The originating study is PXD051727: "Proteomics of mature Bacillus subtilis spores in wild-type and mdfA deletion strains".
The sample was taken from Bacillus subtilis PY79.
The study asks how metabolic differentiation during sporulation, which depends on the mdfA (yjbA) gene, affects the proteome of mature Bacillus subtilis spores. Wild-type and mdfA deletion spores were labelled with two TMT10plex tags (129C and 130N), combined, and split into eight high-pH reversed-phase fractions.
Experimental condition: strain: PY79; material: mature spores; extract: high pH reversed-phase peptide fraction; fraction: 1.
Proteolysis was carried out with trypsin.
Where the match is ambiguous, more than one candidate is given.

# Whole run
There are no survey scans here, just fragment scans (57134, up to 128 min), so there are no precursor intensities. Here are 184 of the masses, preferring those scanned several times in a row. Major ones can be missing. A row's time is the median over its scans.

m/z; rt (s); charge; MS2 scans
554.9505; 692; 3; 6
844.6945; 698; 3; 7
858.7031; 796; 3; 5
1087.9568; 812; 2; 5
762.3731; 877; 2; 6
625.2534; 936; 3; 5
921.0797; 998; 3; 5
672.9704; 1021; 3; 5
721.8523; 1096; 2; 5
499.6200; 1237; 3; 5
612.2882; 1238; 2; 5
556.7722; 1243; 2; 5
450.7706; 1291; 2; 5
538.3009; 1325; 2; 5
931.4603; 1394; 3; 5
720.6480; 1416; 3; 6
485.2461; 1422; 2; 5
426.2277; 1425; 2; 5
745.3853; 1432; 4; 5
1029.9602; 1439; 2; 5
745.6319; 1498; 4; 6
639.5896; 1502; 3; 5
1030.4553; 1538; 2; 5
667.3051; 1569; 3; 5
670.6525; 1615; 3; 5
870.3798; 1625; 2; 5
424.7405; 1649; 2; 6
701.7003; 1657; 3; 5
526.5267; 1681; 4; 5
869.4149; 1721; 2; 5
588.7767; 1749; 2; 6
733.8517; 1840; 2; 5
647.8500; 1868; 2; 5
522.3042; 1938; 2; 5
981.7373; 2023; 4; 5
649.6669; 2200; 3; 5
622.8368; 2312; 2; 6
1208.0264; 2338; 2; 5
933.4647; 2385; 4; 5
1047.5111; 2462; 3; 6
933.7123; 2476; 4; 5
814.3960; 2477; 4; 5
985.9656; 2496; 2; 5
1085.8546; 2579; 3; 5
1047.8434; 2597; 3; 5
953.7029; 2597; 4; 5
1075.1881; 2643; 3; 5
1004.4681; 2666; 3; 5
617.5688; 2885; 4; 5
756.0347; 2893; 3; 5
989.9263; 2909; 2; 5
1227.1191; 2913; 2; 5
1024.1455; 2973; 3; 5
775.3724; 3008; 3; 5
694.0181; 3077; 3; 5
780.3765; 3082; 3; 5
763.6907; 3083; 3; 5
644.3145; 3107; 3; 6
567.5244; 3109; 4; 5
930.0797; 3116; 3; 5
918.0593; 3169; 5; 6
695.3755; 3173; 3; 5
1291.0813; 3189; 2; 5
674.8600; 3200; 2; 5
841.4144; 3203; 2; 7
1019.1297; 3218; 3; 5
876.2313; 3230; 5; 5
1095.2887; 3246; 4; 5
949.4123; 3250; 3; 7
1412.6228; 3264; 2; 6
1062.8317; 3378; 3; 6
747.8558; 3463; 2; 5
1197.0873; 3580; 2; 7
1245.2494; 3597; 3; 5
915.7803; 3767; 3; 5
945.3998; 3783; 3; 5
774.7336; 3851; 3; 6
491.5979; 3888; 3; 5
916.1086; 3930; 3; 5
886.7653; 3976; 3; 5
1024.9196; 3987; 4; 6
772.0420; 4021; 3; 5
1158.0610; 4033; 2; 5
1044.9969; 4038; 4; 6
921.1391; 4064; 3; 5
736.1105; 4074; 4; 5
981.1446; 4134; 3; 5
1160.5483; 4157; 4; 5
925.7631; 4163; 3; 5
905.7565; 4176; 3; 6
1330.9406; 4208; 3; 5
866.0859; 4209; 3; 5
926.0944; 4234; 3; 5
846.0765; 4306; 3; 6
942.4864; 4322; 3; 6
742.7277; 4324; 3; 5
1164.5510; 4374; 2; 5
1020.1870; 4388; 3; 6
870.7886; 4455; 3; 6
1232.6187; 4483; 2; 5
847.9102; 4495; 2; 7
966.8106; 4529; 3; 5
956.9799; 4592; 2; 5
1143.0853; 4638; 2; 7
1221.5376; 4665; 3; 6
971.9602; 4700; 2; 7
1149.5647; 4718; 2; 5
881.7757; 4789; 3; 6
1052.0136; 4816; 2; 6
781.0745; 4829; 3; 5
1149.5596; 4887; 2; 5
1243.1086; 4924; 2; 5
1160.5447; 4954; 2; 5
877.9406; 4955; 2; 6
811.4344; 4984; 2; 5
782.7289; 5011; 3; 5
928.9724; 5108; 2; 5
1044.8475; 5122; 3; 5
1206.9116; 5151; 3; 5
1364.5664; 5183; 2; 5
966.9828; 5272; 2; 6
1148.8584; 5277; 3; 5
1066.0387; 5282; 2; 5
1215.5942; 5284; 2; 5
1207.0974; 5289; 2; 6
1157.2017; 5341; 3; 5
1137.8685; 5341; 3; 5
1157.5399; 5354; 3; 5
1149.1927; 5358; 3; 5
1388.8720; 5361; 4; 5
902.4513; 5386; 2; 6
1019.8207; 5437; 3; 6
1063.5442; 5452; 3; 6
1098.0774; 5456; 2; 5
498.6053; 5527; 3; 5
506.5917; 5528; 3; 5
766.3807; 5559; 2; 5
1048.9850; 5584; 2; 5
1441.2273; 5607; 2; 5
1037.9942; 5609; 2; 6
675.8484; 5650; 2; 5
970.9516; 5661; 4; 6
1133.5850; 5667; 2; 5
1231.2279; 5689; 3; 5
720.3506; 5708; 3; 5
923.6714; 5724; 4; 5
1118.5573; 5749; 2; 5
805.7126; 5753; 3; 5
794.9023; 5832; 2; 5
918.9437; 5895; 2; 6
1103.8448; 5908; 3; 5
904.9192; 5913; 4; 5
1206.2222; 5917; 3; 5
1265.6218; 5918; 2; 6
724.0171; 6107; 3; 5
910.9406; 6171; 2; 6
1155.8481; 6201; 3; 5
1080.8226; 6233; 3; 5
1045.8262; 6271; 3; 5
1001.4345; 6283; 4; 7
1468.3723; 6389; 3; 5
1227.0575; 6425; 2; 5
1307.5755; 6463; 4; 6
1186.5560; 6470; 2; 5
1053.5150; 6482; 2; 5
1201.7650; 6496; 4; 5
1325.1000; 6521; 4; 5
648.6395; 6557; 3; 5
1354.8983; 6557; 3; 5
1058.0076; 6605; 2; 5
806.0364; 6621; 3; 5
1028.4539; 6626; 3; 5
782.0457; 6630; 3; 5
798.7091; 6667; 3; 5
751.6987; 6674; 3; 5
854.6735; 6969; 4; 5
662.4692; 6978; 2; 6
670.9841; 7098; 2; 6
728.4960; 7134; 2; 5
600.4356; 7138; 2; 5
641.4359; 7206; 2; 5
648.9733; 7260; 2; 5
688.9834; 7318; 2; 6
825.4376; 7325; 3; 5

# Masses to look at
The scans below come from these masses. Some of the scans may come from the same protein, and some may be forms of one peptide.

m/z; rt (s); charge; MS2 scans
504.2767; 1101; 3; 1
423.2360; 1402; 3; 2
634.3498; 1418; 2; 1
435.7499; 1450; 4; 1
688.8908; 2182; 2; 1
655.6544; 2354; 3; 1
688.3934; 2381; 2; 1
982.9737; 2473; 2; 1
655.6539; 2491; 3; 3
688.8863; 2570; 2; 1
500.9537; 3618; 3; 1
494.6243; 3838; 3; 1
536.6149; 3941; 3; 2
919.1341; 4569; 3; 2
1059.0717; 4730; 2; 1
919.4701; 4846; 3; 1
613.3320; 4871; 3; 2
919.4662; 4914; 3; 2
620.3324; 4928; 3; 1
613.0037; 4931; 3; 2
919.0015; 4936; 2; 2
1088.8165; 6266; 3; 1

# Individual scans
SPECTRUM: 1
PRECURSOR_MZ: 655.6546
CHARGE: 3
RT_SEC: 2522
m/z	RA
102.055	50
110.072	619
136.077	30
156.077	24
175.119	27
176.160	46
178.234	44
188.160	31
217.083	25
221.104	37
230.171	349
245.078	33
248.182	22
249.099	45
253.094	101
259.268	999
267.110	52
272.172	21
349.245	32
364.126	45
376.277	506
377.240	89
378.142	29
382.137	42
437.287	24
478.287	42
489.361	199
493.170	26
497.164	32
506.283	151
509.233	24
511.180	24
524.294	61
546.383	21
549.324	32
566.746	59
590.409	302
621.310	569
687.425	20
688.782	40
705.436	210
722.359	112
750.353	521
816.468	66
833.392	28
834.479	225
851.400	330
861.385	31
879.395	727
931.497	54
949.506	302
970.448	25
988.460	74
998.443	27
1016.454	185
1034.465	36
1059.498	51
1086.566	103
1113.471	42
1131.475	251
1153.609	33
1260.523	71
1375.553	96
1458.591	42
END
Peaks accounted for: 376.277 -> y1 +K[TMT6plex]; 489.361 -> y2 +I; 590.409 -> y3 +T; 705.436 -> y4 +D; 834.479 -> y5 +E; 949.506 -> y6 +D; 1086.566 -> y7 +H; 377.240 -> b1 +[TMT6plex]-F; 506.283 -> b2 +E; 621.310 -> b3 +D; 750.353 -> b4 +E; 879.395 -> b5 +E; 1016.454 -> b6 +H; 1131.475 -> b7 +D; 1260.523 -> b8 +E; 1375.553 -> b9 +D; 687.425 -> y4-H2O; 816.468 -> y5-H2O; 931.497 -> y6-H2O; 861.385 -> b5-H2O; 998.443 -> b6-H2O; 1113.471 -> b7-H2O; 1458.591 -> b10-H2O; 349.245 -> a1; 478.287 -> a2; 722.359 -> a4; 851.400 -> a5; 988.460 -> a6; 217.083 -> internal-DT; 245.078 -> internal-ED; 249.099 -> internal-EH-H2O; 253.094 -> internal-HD; 267.110 -> internal-EH; 364.126 -> internal-EHD-H2O; 382.137 -> internal-EHD; 497.164 -> internal-HDED; 511.180 -> internal-DEEH; 102.055 -> imm. E; 110.072 -> imm. H; 230.171 -> cleaved tag
Best candidate: [TMT6plex]-FEDEEHDEDTIK[TMT6plex]
Assignment confidence: 0.99
Lower-ranked matches: -
Protein: Polyribonucleotide nucleotidyltransferase (pnp, P50849)

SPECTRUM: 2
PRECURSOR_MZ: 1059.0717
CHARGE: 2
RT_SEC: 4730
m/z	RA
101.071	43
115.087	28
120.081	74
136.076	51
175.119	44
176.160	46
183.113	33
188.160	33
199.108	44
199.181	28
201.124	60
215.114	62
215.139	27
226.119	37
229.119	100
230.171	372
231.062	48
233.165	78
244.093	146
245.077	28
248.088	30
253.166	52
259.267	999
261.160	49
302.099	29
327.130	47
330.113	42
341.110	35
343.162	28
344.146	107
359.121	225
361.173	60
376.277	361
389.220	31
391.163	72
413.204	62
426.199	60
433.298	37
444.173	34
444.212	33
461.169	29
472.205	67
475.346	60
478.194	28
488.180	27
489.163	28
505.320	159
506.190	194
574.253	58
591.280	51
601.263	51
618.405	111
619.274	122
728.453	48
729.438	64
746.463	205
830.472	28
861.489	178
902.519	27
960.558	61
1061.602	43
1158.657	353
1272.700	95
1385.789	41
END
Peaks accounted for: 376.277 -> y1 +K[TMT6plex]; 505.320 -> y2 +E; 618.405 -> y3 +L; 746.463 -> y4 +Q; 861.489 -> y5 +D; 960.558 -> y6 +V; 1061.602 -> y7 +T; 1158.657 -> y8 +P; 1272.700 -> y9 +N; 1385.789 -> y10 +I; 229.119 -> b2 +ID; 344.146 -> b3 +D; 472.205 -> b4 +Q; 619.274 -> b5 +F; 728.453 -> y4-H2O; 729.438 -> y4-NH3; 601.263 -> b5-H2O; 201.124 -> a2; 444.212 -> a4; 591.280 -> a5; 343.162 -> internal-VDQ; 359.121 -> internal-DDQ; 389.220 -> internal-QFI; 391.163 -> internal-DQF; 413.204 -> internal-PTVD; 506.190 -> internal-DDQF; 101.071 -> imm. Q; 120.081 -> imm. F; 230.171 -> cleaved tag
Best candidate: IDDQFIINPTVDQLEK[TMT6plex]
Assignment confidence: 0.99
Lower-ranked matches: -
Protein: Polyribonucleotide nucleotidyltransferase (pnp, P50849)

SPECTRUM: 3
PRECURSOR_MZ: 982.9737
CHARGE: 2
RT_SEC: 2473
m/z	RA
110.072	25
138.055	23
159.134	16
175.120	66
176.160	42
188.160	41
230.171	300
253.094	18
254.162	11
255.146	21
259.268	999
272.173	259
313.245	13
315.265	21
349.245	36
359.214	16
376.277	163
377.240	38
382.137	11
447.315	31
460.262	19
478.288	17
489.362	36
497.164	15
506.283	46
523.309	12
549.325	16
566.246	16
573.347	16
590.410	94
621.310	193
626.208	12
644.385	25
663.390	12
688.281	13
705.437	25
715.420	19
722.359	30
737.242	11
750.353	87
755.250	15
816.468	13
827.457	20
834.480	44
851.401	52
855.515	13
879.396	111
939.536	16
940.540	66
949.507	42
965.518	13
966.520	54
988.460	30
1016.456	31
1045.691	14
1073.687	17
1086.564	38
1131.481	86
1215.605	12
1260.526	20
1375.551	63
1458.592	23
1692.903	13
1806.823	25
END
The same neutral mass as scan 1, at another charge. The peaks in common include scan 1's b9, y1, y2, y3, y4, y5, y6 and y7.
Peaks accounted for: 376.277 -> y1 +K[TMT6plex]; 489.362 -> y2 +I; 590.410 -> y3 +T; 705.437 -> y4 +D; 834.480 -> y5 +E; 949.507 -> y6 +D; 1086.564 -> y7 +H; 1215.605 -> y8 +E; 377.240 -> b1 +[TMT6plex]-F; 506.283 -> b2 +E; 621.310 -> b3 +D; 750.353 -> b4 +E; 879.396 -> b5 +E; 1016.456 -> b6 +H; 1131.481 -> b7 +D; 566.246 -> b7^2; 1260.526 -> b8 +E; 1375.551 -> b9 +D; 688.281 -> b9^2; 816.468 -> y5-H2O; 1458.592 -> b10-H2O; 349.245 -> a1; 478.288 -> a2; 722.359 -> a4; 851.401 -> a5; 988.460 -> a6; 382.137 -> internal-EHD; 497.164 -> internal-HDED; 110.072 -> imm. H; 230.171 -> cleaved tag
Best candidate: [TMT6plex]-FEDEEHDEDTIK[TMT6plex]
Assignment confidence: 0.99
Lower-ranked matches: -
Protein: Polyribonucleotide nucleotidyltransferase (pnp, P50849)

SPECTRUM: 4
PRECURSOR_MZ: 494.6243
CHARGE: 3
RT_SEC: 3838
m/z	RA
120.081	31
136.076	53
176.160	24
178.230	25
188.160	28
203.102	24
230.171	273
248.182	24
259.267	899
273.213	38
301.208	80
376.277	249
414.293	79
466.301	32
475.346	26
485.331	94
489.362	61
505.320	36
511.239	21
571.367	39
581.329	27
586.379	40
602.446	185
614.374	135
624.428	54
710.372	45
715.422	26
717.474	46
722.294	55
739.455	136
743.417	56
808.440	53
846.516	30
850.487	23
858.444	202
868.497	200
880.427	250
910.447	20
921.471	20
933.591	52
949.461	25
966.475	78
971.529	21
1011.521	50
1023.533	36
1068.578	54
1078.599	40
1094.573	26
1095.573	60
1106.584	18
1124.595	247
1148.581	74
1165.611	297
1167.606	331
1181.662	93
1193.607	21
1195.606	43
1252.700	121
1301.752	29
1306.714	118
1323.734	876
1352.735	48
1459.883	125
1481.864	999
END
Peaks accounted for: 376.277 -> y1 +K[TMT6plex]; 489.362 -> y2 +L; 602.446 -> y3 +L; 739.455 -> y4 +D[Cation:Na]; 868.497 -> y5 +E; 1068.578 -> y7 +AE; 1181.662 -> y8 +L; 301.208 -> b1 +[TMT6plex]-A; 414.293 -> b2 +L; 485.331 -> b3 +A; 614.374 -> b4 +E; 743.417 -> b5 +E; 880.427 -> b6 +D[Cation:Na]; 850.487 -> y5-H2O; 273.213 -> a1; 586.379 -> a4; 715.422 -> a5; 1481.864 -> precursor; 230.171 -> cleaved tag
Best candidate: [TMT6plex]-ALAEEDLLK[TMT6plex] with a sodium ion in place of a proton (+21.982 Da); the site is not settled
Assignment confidence: 0.90
Lower-ranked matches: -
Protein: Polyribonucleotide nucleotidyltransferase (pnp, P50849)

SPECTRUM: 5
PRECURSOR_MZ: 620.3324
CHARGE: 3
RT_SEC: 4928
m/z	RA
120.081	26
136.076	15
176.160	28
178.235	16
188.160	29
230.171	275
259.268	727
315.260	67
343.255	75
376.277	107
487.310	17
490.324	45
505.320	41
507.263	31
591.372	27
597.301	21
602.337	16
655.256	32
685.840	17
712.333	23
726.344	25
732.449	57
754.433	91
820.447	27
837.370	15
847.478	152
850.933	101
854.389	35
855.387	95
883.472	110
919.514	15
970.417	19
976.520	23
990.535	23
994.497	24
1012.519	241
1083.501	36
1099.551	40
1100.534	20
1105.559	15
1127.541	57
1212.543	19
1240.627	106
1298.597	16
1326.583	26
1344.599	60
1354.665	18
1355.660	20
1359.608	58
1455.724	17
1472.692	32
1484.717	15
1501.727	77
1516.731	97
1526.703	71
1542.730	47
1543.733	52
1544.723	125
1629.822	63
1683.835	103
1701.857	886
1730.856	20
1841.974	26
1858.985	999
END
Peaks accounted for: -
Best candidate: unidentified

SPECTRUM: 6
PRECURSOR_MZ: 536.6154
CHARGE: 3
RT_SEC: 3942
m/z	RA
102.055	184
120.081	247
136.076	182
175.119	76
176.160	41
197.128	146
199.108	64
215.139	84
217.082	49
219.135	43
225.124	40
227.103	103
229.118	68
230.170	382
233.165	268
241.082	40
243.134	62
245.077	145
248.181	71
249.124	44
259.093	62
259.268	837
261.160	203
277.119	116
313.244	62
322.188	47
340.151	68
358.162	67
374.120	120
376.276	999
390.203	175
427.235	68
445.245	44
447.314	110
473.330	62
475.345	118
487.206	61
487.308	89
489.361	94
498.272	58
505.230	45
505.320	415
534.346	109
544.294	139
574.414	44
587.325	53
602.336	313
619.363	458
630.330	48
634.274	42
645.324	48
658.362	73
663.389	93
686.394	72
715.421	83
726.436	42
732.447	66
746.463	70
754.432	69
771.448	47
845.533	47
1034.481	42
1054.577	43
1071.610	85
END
Peaks accounted for: 376.276 -> y1 +K[TMT6plex]; 505.320 -> y2 +E; 619.363 -> y3 +N; 732.447 -> y4 +L; 261.160 -> b2 +LF; 390.203 -> b3 +E; 487.308 -> y2-H2O; 602.336 -> y3-NH3; 715.421 -> y4-NH3; 233.165 -> a2; 340.151 -> internal-EID-H2O; 358.162 -> internal-EID; 374.120 -> internal-DEE; 487.206 -> internal-EIDE; 505.230 -> internal-FEID; 102.055 -> imm. E; 120.081 -> imm. F; 230.170 -> cleaved tag
Best candidate: LFEIDEELNEK[TMT6plex]
Assignment confidence: 0.99
Lower-ranked matches: -
Protein: Polyribonucleotide nucleotidyltransferase (pnp, P50849)

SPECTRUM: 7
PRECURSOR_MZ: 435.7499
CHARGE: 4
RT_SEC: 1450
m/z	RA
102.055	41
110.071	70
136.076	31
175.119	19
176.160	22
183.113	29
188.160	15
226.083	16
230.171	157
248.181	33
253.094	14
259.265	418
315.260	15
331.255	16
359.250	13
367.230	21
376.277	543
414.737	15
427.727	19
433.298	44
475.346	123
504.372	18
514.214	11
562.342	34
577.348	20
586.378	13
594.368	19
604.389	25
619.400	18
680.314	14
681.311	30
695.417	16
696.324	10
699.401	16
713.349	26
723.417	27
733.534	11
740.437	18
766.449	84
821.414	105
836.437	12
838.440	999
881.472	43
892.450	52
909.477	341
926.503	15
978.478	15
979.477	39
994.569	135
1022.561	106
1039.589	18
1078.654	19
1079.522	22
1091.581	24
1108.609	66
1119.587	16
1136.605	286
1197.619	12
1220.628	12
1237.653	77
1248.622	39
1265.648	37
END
Peaks accounted for: 376.277 -> y1 +K[TMT6plex]; 475.346 -> y2 +V; 604.389 -> y3 +E; 367.230 -> b1 +[TMT6plex]-H; 594.368 -> b3 +AR; 723.417 -> b4 +E; 838.440 -> b5 +D; 909.477 -> b6 +A; 1022.561 -> b7 +I; 1136.605 -> b8 +N; 1265.648 -> b9 +E; 359.250 -> y1-NH3; 586.378 -> y3-H2O; 577.348 -> b3-NH3; 821.414 -> b5-NH3; 892.450 -> b6-NH3; 1119.587 -> b8-NH3; 1248.622 -> b9-NH3; 695.417 -> a4; 994.569 -> a7; 1108.609 -> a8; 1237.653 -> a9; 102.055 -> imm. E; 110.071 -> imm. H; 230.171 -> cleaved tag
Best candidate: [TMT6plex]-HAREDAINEVK[TMT6plex]
Assignment confidence: 0.99
Lower-ranked matches: -
Protein: Polyribonucleotide nucleotidyltransferase (pnp, P50849)

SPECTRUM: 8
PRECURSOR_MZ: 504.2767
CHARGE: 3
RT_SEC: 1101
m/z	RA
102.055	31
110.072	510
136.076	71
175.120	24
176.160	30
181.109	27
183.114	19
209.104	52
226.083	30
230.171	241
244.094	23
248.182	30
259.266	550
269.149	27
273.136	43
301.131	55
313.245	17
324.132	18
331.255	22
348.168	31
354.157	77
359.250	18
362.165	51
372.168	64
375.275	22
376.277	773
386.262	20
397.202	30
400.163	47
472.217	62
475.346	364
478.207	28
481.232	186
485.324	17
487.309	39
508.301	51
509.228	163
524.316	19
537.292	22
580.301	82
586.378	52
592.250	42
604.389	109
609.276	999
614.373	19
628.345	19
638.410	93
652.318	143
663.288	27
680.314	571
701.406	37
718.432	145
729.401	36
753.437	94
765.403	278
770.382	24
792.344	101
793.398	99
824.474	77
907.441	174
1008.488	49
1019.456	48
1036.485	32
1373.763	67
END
Against scan 7, the neutral mass is about 229.16 Da lighter. The peaks in common include that scan's y1, y2 and y3. Moved by the same mass: scan 7's b5 to 609.276, b6 to 680.314, b7 to 793.398, b8 to 907.441, b9 to 1036.485.
Peaks accounted for: 376.277 -> y1 +K[TMT6plex]; 475.346 -> y2 +V; 604.389 -> y3 +E; 718.432 -> y4 +N; 1373.763 -> y10; 209.104 -> b2 +HA; 609.276 -> b5 +RED; 680.314 -> b6 +A; 793.398 -> b7 +I; 397.202 -> b7^2; 907.441 -> b8 +N; 1036.485 -> b9 +E; 359.250 -> y1-NH3; 586.378 -> y3-H2O; 701.406 -> y4-NH3; 592.250 -> b5-NH3; 663.288 -> b6-NH3; 1019.456 -> b9-NH3; 181.109 -> a2; 652.318 -> a6; 765.403 -> a7; 1008.488 -> a9; 226.083 -> internal-NE-H2O; 244.094 -> internal-NE; 472.217 -> internal-ARED; 102.055 -> imm. E; 110.072 -> imm. H; 230.171 -> cleaved tag
Best candidate: HAREDAINEVK[TMT6plex]
Assignment confidence: 0.99
Lower-ranked matches: -
Protein: Polyribonucleotide nucleotidyltransferase (pnp, P50849)

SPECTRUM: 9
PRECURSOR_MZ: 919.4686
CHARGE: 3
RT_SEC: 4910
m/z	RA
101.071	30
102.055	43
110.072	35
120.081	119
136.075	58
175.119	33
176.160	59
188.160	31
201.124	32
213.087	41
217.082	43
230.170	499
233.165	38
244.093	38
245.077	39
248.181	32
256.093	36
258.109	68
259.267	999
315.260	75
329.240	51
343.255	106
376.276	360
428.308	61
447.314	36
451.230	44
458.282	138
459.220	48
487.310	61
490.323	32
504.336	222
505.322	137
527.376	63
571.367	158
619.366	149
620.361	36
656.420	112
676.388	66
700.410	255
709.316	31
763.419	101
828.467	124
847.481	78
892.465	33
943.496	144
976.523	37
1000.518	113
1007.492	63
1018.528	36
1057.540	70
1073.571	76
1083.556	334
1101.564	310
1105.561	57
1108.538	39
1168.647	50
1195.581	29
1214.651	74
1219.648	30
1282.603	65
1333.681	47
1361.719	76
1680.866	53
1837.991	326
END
Peaks accounted for: 376.276 -> y1 +K[TMT6plex]; 504.336 -> y2 +Q; 619.366 -> y3 +N[Deamidated]; 676.388 -> y4 +G; 763.419 -> y5 +S; 892.465 -> y6 +E; 1007.492 -> y7 +D; 1108.538 -> y8 +T; 1195.581 -> y9 +S; 1282.603 -> y10 +S; 343.255 -> b1 +[TMT6plex]-I; 458.282 -> b2 +D; 571.367 -> b3 +I; 700.410 -> b4 +E; 828.467 -> b5 +Q; 943.496 -> b6 +D; 1000.518 -> b7 +G; 1101.564 -> b8 +T; 1214.651 -> b9 +I; 1361.719 -> b10 +F; 487.310 -> y2-NH3; 1083.556 -> b8-H2O; 315.260 -> a1; 1073.571 -> a8; 201.124 -> internal-IS; 217.082 -> internal-TD; 244.093 -> internal-QD; 245.077 -> internal-DE; 258.109 -> internal-EQ; 101.071 -> imm. Q; 102.055 -> imm. E; 120.081 -> imm. F; 230.170 -> cleaved tag
Best candidate: [TMT6plex]-IDIEQDGTIFISSTDESGN[Deamidated]QK[TMT6plex]
Assignment confidence: 0.90
Lower-ranked matches: [TMT6plex]-IDIEQDGTIFISSTDESGNQ[Deamidated]K[TMT6plex] 0.10
Protein: Polyribonucleotide nucleotidyltransferase (pnp, P50849)

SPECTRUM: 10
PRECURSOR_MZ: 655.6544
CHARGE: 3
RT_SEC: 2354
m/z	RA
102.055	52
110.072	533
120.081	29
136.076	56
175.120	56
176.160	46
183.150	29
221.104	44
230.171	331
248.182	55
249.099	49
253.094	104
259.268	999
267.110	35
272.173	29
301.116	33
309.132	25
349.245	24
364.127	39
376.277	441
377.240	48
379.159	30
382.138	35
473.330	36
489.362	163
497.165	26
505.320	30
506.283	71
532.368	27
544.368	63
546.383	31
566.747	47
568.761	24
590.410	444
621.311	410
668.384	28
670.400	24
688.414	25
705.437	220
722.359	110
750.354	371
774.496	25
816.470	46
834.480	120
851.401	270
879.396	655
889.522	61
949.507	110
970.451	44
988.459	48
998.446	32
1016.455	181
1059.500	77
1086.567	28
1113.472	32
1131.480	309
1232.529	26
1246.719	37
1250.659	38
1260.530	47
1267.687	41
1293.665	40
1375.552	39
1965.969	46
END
Same precursor as scan 1, but 3 min earlier. Recurring here: that scan's b9, y1, y2, y3, y4, y5, y6 and y7.
Peaks accounted for: 376.277 -> y1 +K[TMT6plex]; 489.362 -> y2 +I; 590.410 -> y3 +T; 705.437 -> y4 +D; 834.480 -> y5 +E; 949.507 -> y6 +D; 1086.567 -> y7 +H; 377.240 -> b1 +[TMT6plex]-F; 506.283 -> b2 +E; 621.311 -> b3 +D; 750.354 -> b4 +E; 879.396 -> b5 +E; 1016.455 -> b6 +H; 1131.480 -> b7 +D; 1260.530 -> b8 +E; 1375.552 -> b9 +D; 688.414 -> y4-NH3; 816.470 -> y5-H2O; 998.446 -> b6-H2O; 1113.472 -> b7-H2O; 349.245 -> a1; 722.359 -> a4; 851.401 -> a5; 988.459 -> a6; 1232.529 -> a8; 249.099 -> internal-EH-H2O; 253.094 -> internal-HD; 267.110 -> internal-EH; 364.127 -> internal-EHD-H2O; 382.138 -> internal-EHD; 497.165 -> internal-HDED; 102.055 -> imm. E; 110.072 -> imm. H; 120.081 -> imm. F; 230.171 -> cleaved tag
Best candidate: [TMT6plex]-FEDEEHDEDTIK[TMT6plex]
Assignment confidence: 0.99
Lower-ranked matches: -
Protein: Polyribonucleotide nucleotidyltransferase (pnp, P50849)

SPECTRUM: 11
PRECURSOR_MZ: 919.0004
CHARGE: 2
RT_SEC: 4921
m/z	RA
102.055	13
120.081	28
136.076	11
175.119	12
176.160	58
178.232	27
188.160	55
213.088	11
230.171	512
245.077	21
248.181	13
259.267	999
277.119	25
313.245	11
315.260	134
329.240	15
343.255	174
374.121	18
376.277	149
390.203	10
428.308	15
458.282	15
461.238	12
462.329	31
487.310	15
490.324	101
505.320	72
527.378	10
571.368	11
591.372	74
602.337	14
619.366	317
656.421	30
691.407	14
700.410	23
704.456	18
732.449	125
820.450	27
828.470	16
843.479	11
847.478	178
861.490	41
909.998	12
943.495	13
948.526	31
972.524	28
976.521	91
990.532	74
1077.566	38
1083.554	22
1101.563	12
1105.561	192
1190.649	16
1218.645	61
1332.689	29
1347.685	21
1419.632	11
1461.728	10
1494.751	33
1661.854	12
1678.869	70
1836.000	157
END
Compared with scan 6, the neutral mass is about 229.16 Da heavier. The peaks in common include scan 6's y1 and y2. Moved by the same mass: that scan's b2 to 490.324, b3 to 619.366.
Peaks accounted for: 376.277 -> y1 +K[TMT6plex]; 505.320 -> y2 +E; 861.490 -> y5 +ELN; 990.532 -> y6 +E; 1347.685 -> y9 +EID; 1494.751 -> y10 +F; 343.255 -> b1 +[TMT6plex]-L; 490.324 -> b2 +F; 619.366 -> b3 +E; 732.449 -> b4 +I; 847.478 -> b5 +D; 976.521 -> b6 +E; 1105.561 -> b7 +E; 1218.645 -> b8 +L; 1332.689 -> b9 +N; 1461.728 -> b10 +E; 487.310 -> y2-H2O; 602.337 -> y3-NH3; 843.479 -> y5-H2O; 972.524 -> y6-H2O; 315.260 -> a1; 462.329 -> a2; 591.372 -> a3; 704.456 -> a4; 948.526 -> a6; 1077.566 -> a7; 1190.649 -> a8; 909.998 -> precursor-H2O^2; 245.077 -> internal-DE; 277.119 -> internal-FE; 374.121 -> internal-DEE; 390.203 -> internal-FEI; 102.055 -> imm. E; 120.081 -> imm. F; 230.171 -> cleaved tag
Best candidate: [TMT6plex]-LFEIDEELNEK[TMT6plex]
Assignment confidence: 0.99
Lower-ranked matches: -
Protein: Polyribonucleotide nucleotidyltransferase (pnp, P50849)

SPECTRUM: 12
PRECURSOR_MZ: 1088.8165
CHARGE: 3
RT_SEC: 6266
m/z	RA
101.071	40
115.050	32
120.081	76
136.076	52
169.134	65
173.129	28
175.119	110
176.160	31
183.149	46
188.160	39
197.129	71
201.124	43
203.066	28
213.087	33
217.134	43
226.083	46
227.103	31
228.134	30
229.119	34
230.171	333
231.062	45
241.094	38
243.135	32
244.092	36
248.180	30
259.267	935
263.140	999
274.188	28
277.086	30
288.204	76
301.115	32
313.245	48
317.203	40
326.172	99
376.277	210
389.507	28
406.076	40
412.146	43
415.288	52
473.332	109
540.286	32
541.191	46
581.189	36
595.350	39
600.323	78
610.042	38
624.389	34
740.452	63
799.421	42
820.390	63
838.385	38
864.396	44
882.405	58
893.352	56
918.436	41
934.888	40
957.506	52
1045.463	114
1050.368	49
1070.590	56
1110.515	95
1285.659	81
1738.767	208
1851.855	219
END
Peaks accounted for: -
Best candidate: unassigned

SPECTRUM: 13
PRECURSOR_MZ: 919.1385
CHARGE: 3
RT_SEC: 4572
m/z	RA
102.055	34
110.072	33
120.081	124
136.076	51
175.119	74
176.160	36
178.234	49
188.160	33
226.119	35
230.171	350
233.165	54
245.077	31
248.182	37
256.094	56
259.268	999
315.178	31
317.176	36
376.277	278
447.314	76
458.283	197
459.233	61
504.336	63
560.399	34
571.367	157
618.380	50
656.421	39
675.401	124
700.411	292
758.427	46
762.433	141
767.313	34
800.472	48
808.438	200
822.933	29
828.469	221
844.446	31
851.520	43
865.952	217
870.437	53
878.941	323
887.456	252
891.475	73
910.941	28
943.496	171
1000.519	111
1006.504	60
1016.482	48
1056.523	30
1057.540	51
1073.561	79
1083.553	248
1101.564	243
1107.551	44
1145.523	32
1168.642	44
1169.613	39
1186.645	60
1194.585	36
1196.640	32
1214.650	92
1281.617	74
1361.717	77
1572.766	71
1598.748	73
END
Relative to scan 9, this peptide measures about 0.99 Da lighter. The peaks in common include scan 9's b5, b6, b7, b8, b9, b10, y1 and y2. Shifted by that mass: scan 9's y3 to 618.380, y4 to 675.401, y5 to 762.433, y6 to 891.475, y7 to 1006.504.
Peaks accounted for: 376.277 -> y1 +K[TMT6plex]; 504.336 -> y2 +Q; 618.380 -> y3 +N; 675.401 -> y4 +G; 762.433 -> y5 +S; 891.475 -> y6 +E; 1006.504 -> y7 +D; 1107.551 -> y8 +T; 1194.585 -> y9 +S; 1281.617 -> y10 +S; 458.283 -> b2 +[TMT6plex]-ID; 571.367 -> b3 +I; 700.411 -> b4 +E; 828.469 -> b5 +Q; 943.496 -> b6 +D; 1000.519 -> b7 +G; 1101.564 -> b8 +T; 1214.650 -> b9 +I; 1361.717 -> b10 +F; 1083.553 -> b8-H2O; 1196.640 -> b9-H2O; 800.472 -> a5; 245.077 -> internal-DE; 102.055 -> imm. E; 120.081 -> imm. F; 230.171 -> cleaved tag
Best candidate: [TMT6plex]-IDIEQDGTIFISSTDESGNQK[TMT6plex]
Assignment confidence: 0.99
Lower-ranked matches: -
Protein: Polyribonucleotide nucleotidyltransferase (pnp, P50849)

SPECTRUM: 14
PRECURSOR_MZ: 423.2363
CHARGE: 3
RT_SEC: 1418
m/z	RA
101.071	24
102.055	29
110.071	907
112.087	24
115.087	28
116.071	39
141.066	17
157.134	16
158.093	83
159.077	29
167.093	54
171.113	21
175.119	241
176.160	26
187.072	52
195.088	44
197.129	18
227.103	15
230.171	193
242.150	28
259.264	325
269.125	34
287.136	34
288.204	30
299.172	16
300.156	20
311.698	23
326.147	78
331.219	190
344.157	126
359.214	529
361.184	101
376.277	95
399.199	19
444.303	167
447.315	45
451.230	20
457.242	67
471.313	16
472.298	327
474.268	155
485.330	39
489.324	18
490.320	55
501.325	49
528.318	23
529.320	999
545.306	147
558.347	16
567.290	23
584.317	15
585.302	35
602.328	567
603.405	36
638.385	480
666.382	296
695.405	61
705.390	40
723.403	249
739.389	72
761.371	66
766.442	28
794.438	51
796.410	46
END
Peaks accounted for: 175.119 -> y1 +R; 361.184 -> y3 +GE; 474.268 -> y4 +L; 545.306 -> y5 +A; 602.328 -> y6 +G; 739.389 -> y7 +H; 796.410 -> y8 +G; 359.214 -> b1 +[TMT6plex]-E; 472.298 -> b2 +I; 529.320 -> b3 +G; 666.382 -> b4 +H; 723.403 -> b5 +G; 794.438 -> b6 +A; 158.093 -> y1-NH3; 287.136 -> y2-NH3; 344.157 -> y3-NH3; 457.242 -> y4-NH3; 584.317 -> y6-H2O; 585.302 -> y6-NH3; 705.390 -> b5-H2O; 331.219 -> a1; 444.303 -> a2; 501.325 -> a3; 638.385 -> a4; 695.405 -> a5; 766.442 -> a6; 159.077 -> internal-GE-CO; 167.093 -> internal-GH-CO; 171.113 -> internal-IG; 187.072 -> internal-GE; 195.088 -> internal-GH; 242.150 -> internal-GAL; 299.172 -> internal-GALG; 300.156 -> internal-LGE; 102.055 -> imm. E; 110.071 -> imm. H; 112.087 -> imm. R-NH3; 230.171 -> cleaved tag
Best candidate: [TMT6plex]-EIGHGALGER
Assignment confidence: 0.99
Lower-ranked matches: -
Protein: Polyribonucleotide nucleotidyltransferase (pnp, P50849)

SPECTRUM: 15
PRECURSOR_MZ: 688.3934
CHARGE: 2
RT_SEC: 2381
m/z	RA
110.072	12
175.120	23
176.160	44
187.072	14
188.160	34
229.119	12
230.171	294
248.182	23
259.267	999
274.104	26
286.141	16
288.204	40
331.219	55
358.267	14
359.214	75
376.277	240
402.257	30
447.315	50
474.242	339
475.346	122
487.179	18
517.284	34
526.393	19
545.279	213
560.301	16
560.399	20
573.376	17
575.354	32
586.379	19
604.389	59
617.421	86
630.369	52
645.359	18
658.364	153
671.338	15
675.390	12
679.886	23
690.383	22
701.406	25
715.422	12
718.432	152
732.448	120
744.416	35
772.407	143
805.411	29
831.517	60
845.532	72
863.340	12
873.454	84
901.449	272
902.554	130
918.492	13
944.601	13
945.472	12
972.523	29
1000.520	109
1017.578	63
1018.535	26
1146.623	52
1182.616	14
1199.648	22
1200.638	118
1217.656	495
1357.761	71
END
Relative to scan 8, this peptide measures about 135.04 Da lighter. Recurring here: scan 8's y1, y2, y3 and y4. Moved by the same mass: scan 8's b5 to 474.242 (b2 here), b6 to 545.279 (b3 here), b7 to 658.364 (b4 here), b8 to 772.407 (b5 here), b9 to 901.449 (b6 here).
Peaks accounted for: 376.277 -> y1 +K[TMT6plex]; 475.346 -> y2 +V; 604.389 -> y3 +E; 718.432 -> y4 +N; 831.517 -> y5 +I; 902.554 -> y6 +A; 1017.578 -> y7 +D; 359.214 -> b1 +[TMT6plex]-E; 474.242 -> b2 +D; 545.279 -> b3 +A; 658.364 -> b4 +I; 772.407 -> b5 +N; 901.449 -> b6 +E; 1000.520 -> b7 +V; 358.267 -> y1-H2O; 586.379 -> y3-H2O; 701.406 -> y4-NH3; 331.219 -> a1; 517.284 -> a3; 630.369 -> a4; 744.416 -> a5; 873.454 -> a6; 972.523 -> a7; 679.886 -> precursor-NH3^2; 187.072 -> internal-DA; 229.119 -> internal-EV; 230.171 -> cleaved tag
Best candidate: [TMT6plex]-EDAINEVK[TMT6plex]
Assignment confidence: 0.99
Lower-ranked matches: -
Protein: Polyribonucleotide nucleotidyltransferase (pnp, P50849)

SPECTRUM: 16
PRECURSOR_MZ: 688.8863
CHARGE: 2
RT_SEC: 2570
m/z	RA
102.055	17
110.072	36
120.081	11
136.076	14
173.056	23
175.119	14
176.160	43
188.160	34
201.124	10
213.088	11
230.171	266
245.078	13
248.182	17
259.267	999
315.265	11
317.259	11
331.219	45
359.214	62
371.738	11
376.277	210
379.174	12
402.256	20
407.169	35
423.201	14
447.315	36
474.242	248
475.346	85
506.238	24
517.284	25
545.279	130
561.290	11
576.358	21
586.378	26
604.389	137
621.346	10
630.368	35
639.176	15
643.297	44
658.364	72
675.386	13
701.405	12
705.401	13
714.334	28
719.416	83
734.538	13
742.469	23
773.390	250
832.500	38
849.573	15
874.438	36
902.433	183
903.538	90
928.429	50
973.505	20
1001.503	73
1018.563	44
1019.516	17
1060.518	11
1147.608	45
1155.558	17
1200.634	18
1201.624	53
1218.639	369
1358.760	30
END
Relative to scan 15, the neutral mass is about 0.99 Da heavier. Recurring here: that scan's b1, b2, b3, b4, y1, y2 and y3. Shifted by that mass: scan 15's b5 to 773.390, b6 to 902.433, b7 to 1001.503, y4 to 719.416, y5 to 832.500.
Peaks accounted for: 376.277 -> y1 +K[TMT6plex]; 475.346 -> y2 +V; 604.389 -> y3 +E; 719.416 -> y4 +N[Deamidated]; 832.500 -> y5 +I; 903.538 -> y6 +A; 1018.563 -> y7 +D; 359.214 -> b1 +[TMT6plex]-E; 474.242 -> b2 +D; 545.279 -> b3 +A; 658.364 -> b4 +I; 773.390 -> b5 +N[Deamidated]; 902.433 -> b6 +E; 1001.503 -> b7 +V; 586.378 -> y3-H2O; 701.405 -> y4-H2O; 331.219 -> a1; 517.284 -> a3; 630.368 -> a4; 874.438 -> a6; 973.505 -> a7; 245.078 -> internal-N[Deamidated]E; 102.055 -> imm. E; 230.171 -> cleaved tag
Best candidate: [TMT6plex]-EDAIN[Deamidated]EVK[TMT6plex]
Assignment confidence: 0.99
Lower-ranked matches: -
Protein: Polyribonucleotide nucleotidyltransferase (pnp, P50849)

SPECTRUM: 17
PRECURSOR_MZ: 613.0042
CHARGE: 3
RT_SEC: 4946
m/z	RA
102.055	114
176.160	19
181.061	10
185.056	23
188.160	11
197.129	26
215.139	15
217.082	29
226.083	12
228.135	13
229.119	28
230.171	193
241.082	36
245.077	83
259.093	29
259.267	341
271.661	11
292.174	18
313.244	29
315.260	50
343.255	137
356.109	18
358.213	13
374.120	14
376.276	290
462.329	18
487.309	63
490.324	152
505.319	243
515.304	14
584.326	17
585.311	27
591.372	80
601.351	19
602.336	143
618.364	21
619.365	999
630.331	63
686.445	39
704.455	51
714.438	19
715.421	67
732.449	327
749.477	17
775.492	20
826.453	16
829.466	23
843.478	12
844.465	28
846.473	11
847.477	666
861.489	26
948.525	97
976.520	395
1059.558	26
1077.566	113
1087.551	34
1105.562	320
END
Same neutral mass as scan 11, at another charge and at about the same time. Shared peaks include scan 11's b3, b4, b5, b6, b7, y1, y2 and y5.
Peaks accounted for: 376.276 -> y1 +K[TMT6plex]; 505.319 -> y2 +E; 861.489 -> y5 +ELN; 343.255 -> b1 +[TMT6plex]-L; 490.324 -> b2 +F; 619.365 -> b3 +E; 732.449 -> b4 +I; 847.477 -> b5 +D; 976.520 -> b6 +E; 1105.562 -> b7 +E; 487.309 -> y2-H2O; 602.336 -> y3-NH3; 715.421 -> y4-NH3; 358.213 -> y4-NH3^2; 843.478 -> y5-H2O; 844.465 -> y5-NH3; 601.351 -> b3-H2O; 714.438 -> b4-H2O; 829.466 -> b5-H2O; 1087.551 -> b7-H2O; 315.260 -> a1; 462.329 -> a2; 591.372 -> a3; 704.455 -> a4; 948.525 -> a6; 1077.566 -> a7; 217.082 -> internal-DE-CO; 228.135 -> internal-LN; 229.119 -> internal-ID; 241.082 -> internal-EE-H2O; 245.077 -> internal-DE; 259.093 -> internal-EE; 356.109 -> internal-DEE-H2O; 374.120 -> internal-DEE; 102.055 -> imm. E; 230.171 -> cleaved tag
Best candidate: [TMT6plex]-LFEIDEELNEK[TMT6plex]
Assignment confidence: 0.99
Lower-ranked matches: -
Protein: Polyribonucleotide nucleotidyltransferase (pnp, P50849)

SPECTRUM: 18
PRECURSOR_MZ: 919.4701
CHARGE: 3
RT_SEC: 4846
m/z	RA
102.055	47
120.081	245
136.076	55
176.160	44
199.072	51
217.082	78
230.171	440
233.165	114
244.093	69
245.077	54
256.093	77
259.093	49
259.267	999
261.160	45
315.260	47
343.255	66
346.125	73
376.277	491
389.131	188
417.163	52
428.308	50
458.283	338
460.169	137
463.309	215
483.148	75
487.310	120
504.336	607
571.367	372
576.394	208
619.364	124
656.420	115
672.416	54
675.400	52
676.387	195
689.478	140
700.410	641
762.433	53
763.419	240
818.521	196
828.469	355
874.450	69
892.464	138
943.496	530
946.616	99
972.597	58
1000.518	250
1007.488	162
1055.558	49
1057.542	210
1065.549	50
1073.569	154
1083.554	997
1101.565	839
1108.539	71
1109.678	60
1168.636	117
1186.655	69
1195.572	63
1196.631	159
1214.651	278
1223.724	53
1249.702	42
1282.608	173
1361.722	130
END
Same precursor as scan 9. The peaks in common include that scan's y3, y4, y5, y6, y7, y8, y9 and y10.
Peaks accounted for: 376.277 -> y1 +K[TMT6plex]; 504.336 -> y2 +Q; 619.364 -> y3 +N[Deamidated]; 676.387 -> y4 +G; 763.419 -> y5 +S; 892.464 -> y6 +E; 1007.488 -> y7 +D; 1108.539 -> y8 +T; 1195.572 -> y9 +S; 1282.608 -> y10 +S; 343.255 -> b1 +[TMT6plex]-I; 458.283 -> b2 +D; 571.367 -> b3 +I; 700.410 -> b4 +E; 828.469 -> b5 +Q; 943.496 -> b6 +D; 1000.518 -> b7 +G; 1101.565 -> b8 +T; 1214.651 -> b9 +I; 1361.722 -> b10 +F; 487.310 -> y2-NH3; 874.450 -> y6-H2O; 1083.554 -> b8-H2O; 1196.631 -> b9-H2O; 315.260 -> a1; 672.416 -> a4; 1073.569 -> a8; 1186.655 -> a9; 199.072 -> internal-TD-H2O; 217.082 -> internal-TD; 233.165 -> internal-IF-CO; 244.093 -> internal-QD; 245.077 -> internal-DE; 261.160 -> internal-IF; 346.125 -> internal-TDE; 389.131 -> internal-DESG; 102.055 -> imm. E; 120.081 -> imm. F; 230.171 -> cleaved tag
Best candidate: [TMT6plex]-IDIEQDGTIFISSTDESGN[Deamidated]QK[TMT6plex]
Assignment confidence: 0.99
Lower-ranked matches: -
Protein: Polyribonucleotide nucleotidyltransferase (pnp, P50849)

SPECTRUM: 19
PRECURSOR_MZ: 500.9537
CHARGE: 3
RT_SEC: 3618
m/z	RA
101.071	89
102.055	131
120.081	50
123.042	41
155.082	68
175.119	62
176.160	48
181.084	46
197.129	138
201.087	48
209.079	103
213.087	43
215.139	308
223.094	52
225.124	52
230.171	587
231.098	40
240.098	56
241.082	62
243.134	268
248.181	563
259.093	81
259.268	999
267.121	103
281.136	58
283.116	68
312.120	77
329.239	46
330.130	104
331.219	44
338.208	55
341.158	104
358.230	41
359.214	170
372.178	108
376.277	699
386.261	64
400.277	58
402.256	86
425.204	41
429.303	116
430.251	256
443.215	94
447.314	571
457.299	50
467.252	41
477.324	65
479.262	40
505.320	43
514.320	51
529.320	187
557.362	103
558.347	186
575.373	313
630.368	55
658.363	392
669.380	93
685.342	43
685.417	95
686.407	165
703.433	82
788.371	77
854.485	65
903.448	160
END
Peaks accounted for: 376.277 -> y1 +K[TMT6plex]; 447.314 -> y2 +A; 575.373 -> y3 +Q; 703.433 -> y4 +Q; 686.407 -> y10^2; 243.134 -> b2 +EI; 685.342 -> b6; 429.303 -> y2-H2O; 557.362 -> y3-H2O; 558.347 -> y3-NH3; 685.417 -> y4-H2O; 225.124 -> b2-H2O; 338.208 -> b3-H2O; 467.252 -> b4-H2O; 102.055 -> a1; 215.139 -> a2; 312.120 -> internal-EEA-H2O; 330.130 -> internal-EEA; 372.178 -> internal-LEE; 443.215 -> internal-LEEA; 101.071 -> imm. Q; 230.171 -> cleaved tag
Best candidate: EILEEALQQAK[TMT6plex]
Assignment confidence: 0.99
Lower-ranked matches: -
Protein: Polyribonucleotide nucleotidyltransferase (pnp, P50849)

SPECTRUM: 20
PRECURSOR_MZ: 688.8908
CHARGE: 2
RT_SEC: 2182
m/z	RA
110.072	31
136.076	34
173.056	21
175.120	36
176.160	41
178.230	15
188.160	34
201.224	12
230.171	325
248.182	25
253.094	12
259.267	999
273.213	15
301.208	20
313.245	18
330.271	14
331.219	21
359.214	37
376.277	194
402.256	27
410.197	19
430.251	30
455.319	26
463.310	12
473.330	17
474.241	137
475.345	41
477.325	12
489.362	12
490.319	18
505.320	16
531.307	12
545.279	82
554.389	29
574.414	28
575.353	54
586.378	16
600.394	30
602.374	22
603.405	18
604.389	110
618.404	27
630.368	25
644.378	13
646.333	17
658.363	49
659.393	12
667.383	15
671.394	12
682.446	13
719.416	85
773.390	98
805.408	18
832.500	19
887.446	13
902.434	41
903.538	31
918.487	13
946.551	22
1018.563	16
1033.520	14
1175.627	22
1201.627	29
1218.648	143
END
The same precursor as scan 16, but 6 min earlier. Shared peaks include scan 16's b6, y1, y2, y3, y4, y5, y6 and y7.
Peaks accounted for: 376.277 -> y1 +K[TMT6plex]; 475.345 -> y2 +V; 604.389 -> y3 +E; 719.416 -> y4 +N[Deamidated]; 832.500 -> y5 +I; 903.538 -> y6 +A; 1018.563 -> y7 +D; 359.214 -> b1 +[TMT6plex]-E; 474.241 -> b2 +D; 545.279 -> b3 +A; 658.363 -> b4 +I; 773.390 -> b5 +N[Deamidated]; 902.434 -> b6 +E; 586.378 -> y3-H2O; 331.219 -> a1; 630.368 -> a4; 230.171 -> cleaved tag
Best candidate: [TMT6plex]-EDAIN[Deamidated]EVK[TMT6plex]
Assignment confidence: 0.99
Lower-ranked matches: -
Protein: Polyribonucleotide nucleotidyltransferase (pnp, P50849)

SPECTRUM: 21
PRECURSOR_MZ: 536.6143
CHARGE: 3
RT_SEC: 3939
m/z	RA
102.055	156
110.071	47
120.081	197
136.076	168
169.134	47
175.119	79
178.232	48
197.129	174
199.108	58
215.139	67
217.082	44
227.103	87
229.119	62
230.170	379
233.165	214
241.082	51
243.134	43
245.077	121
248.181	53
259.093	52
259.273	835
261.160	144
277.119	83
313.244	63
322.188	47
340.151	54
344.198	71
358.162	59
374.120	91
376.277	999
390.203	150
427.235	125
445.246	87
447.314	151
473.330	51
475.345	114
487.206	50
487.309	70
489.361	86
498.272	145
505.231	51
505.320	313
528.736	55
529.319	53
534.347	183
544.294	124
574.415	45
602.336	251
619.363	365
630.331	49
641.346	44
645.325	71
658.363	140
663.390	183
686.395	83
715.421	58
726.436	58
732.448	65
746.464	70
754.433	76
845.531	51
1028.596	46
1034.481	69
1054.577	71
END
Same precursor as scan 6 and at about the same time. Shared peaks include scan 6's b2, b3, y1, y2, y3 and y4.
Peaks accounted for: 376.277 -> y1 +K[TMT6plex]; 505.320 -> y2 +E; 619.363 -> y3 +N; 732.448 -> y4 +L; 261.160 -> b2 +LF; 390.203 -> b3 +E; 487.309 -> y2-H2O; 602.336 -> y3-NH3; 715.421 -> y4-NH3; 233.165 -> a2; 340.151 -> internal-EID-H2O; 358.162 -> internal-EID; 374.120 -> internal-DEE; 487.206 -> internal-EIDE; 505.231 -> internal-FEID; 102.055 -> imm. E; 120.081 -> imm. F; 230.170 -> cleaved tag
Best candidate: LFEIDEELNEK[TMT6plex]
Assignment confidence: 0.99
Lower-ranked matches: -
Protein: Polyribonucleotide nucleotidyltransferase (pnp, P50849)

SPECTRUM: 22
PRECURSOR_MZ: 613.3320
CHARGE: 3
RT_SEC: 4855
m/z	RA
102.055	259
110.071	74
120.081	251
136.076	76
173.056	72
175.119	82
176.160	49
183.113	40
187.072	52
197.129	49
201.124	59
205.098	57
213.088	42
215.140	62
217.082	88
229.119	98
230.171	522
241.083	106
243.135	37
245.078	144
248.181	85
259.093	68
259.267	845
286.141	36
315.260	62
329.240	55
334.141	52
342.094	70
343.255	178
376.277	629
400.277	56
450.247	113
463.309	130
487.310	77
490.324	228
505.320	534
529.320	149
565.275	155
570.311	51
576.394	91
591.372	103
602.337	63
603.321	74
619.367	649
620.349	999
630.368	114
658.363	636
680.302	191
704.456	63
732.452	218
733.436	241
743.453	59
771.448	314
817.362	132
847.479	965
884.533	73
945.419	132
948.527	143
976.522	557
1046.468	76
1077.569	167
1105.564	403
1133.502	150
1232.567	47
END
Against scan 17, the neutral mass is about 0.98 Da heavier. Recurring here: that scan's b2, b3, b4, b5, b6, b7, y1 and y2.
Peaks accounted for: 376.277 -> y1 +K[TMT6plex]; 505.320 -> y2 +E; 620.349 -> y3 +N[Deamidated]; 733.436 -> y4 +L; 343.255 -> b1 +[TMT6plex]-L; 490.324 -> b2 +F; 619.367 -> b3 +E; 732.452 -> b4 +I; 847.479 -> b5 +D; 976.522 -> b6 +E; 1105.564 -> b7 +E; 487.310 -> y2-H2O; 602.337 -> y3-H2O; 603.321 -> y3-NH3; 315.260 -> a1; 591.372 -> a3; 704.456 -> a4; 948.527 -> a6; 1077.569 -> a7; 201.124 -> internal-ID-CO; 215.140 -> internal-EI-CO; 217.082 -> internal-DE-CO; 229.119 -> internal-ID; 241.083 -> internal-EE-H2O; 243.135 -> internal-EI; 245.078 -> internal-DE; 259.093 -> internal-EE; 102.055 -> imm. E; 120.081 -> imm. F; 230.171 -> cleaved tag
Best candidate: [TMT6plex]-LFEIDEELN[Deamidated]EK[TMT6plex]
Assignment confidence: 0.99
Lower-ranked matches: -
Protein: Polyribonucleotide nucleotidyltransferase (pnp, P50849)

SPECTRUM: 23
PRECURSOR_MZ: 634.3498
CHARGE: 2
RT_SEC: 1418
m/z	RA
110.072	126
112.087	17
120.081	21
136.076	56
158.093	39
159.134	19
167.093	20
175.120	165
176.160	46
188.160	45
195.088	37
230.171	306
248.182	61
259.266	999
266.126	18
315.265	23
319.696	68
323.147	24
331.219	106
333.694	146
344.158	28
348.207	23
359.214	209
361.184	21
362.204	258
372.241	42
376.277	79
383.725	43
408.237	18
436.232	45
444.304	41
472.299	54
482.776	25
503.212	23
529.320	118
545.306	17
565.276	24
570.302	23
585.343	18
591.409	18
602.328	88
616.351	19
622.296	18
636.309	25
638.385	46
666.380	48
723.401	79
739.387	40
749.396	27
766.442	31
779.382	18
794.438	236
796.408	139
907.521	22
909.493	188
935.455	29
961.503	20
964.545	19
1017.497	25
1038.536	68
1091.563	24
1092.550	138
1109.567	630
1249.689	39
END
Same neutral mass as scan 14, at another charge and at about the same time. The peaks in common include that scan's b5, b6, y1, y3, y5, y6, y7 and y8.
Peaks accounted for: 175.120 -> y1 +R; 361.184 -> y3 +GE; 545.306 -> y5 +AL; 602.328 -> y6 +G; 739.387 -> y7 +H; 796.408 -> y8 +G; 909.493 -> y9 +I; 359.214 -> b1 +[TMT6plex]-E; 472.299 -> b2 +I; 529.320 -> b3 +G; 666.380 -> b4 +H; 723.401 -> b5 +G; 362.204 -> b5^2; 794.438 -> b6 +A; 907.521 -> b7 +L; 964.545 -> b8 +G; 482.776 -> b8^2; 158.093 -> y1-NH3; 344.158 -> y3-NH3; 779.382 -> y8-NH3; 331.219 -> a1; 444.304 -> a2; 638.385 -> a4; 766.442 -> a6; 266.126 -> internal-HGA; 323.147 -> internal-GHGA; 110.072 -> imm. H; 112.087 -> imm. R-NH3; 230.171 -> cleaved tag
Best candidate: [TMT6plex]-EIGHGALGER
Assignment confidence: 0.99
Lower-ranked matches: -
Protein: Polyribonucleotide nucleotidyltransferase (pnp, P50849)

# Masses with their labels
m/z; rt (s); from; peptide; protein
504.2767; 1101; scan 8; HAREDAINEVK[TMT6plex]; pnp
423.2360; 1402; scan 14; [TMT6plex]-EIGHGALGER; pnp
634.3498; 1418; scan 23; [TMT6plex]-EIGHGALGER; pnp
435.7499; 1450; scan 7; [TMT6plex]-HAREDAINEVK[TMT6plex]; pnp
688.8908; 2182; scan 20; [TMT6plex]-EDAIN[Deamidated]EVK[TMT6plex]; pnp
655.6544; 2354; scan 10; [TMT6plex]-FEDEEHDEDTIK[TMT6plex]; pnp
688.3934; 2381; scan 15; [TMT6plex]-EDAINEVK[TMT6plex]; pnp
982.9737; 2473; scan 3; [TMT6plex]-FEDEEHDEDTIK[TMT6plex]; pnp
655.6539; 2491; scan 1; [TMT6plex]-FEDEEHDEDTIK[TMT6plex]; pnp
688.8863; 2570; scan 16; [TMT6plex]-EDAIN[Deamidated]EVK[TMT6plex]; pnp
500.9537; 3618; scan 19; EILEEALQQAK[TMT6plex]; pnp
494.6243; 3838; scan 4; [TMT6plex]-ALAEEDLLK[TMT6plex] with a sodium ion in place of a proton (+21.982 Da); the site is not settled; pnp
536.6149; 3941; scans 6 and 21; LFEIDEELNEK[TMT6plex]; pnp
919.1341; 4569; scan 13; [TMT6plex]-IDIEQDGTIFISSTDESGNQK[TMT6plex]; pnp
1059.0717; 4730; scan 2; IDDQFIINPTVDQLEK[TMT6plex]; pnp
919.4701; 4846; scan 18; [TMT6plex]-IDIEQDGTIFISSTDESGN[Deamidated]QK[TMT6plex]; pnp
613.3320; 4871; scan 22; [TMT6plex]-LFEIDEELN[Deamidated]EK[TMT6plex]; pnp
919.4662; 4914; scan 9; [TMT6plex]-IDIEQDGTIFISSTDESGN[Deamidated]QK[TMT6plex] (site uncertain); pnp
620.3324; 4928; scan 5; no label; -
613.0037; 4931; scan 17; [TMT6plex]-LFEIDEELNEK[TMT6plex]; pnp
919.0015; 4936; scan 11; [TMT6plex]-LFEIDEELNEK[TMT6plex]; pnp
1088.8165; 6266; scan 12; no label; -

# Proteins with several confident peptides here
- Scans 1, 2, 3, 4, 6, 7, 8, 9, 10, 11, 13, 14, 15, 16, 17, 18, 19, 20, 21, 22 and 23: 9 peptides of Polyribonucleotide nucleotidyltransferase (pnp, P50849). These scans cover residues 157-172, 235-245, 248-256, 264-274, 281-292, 401-410, 518-528 and 588-608 of its 705 residues.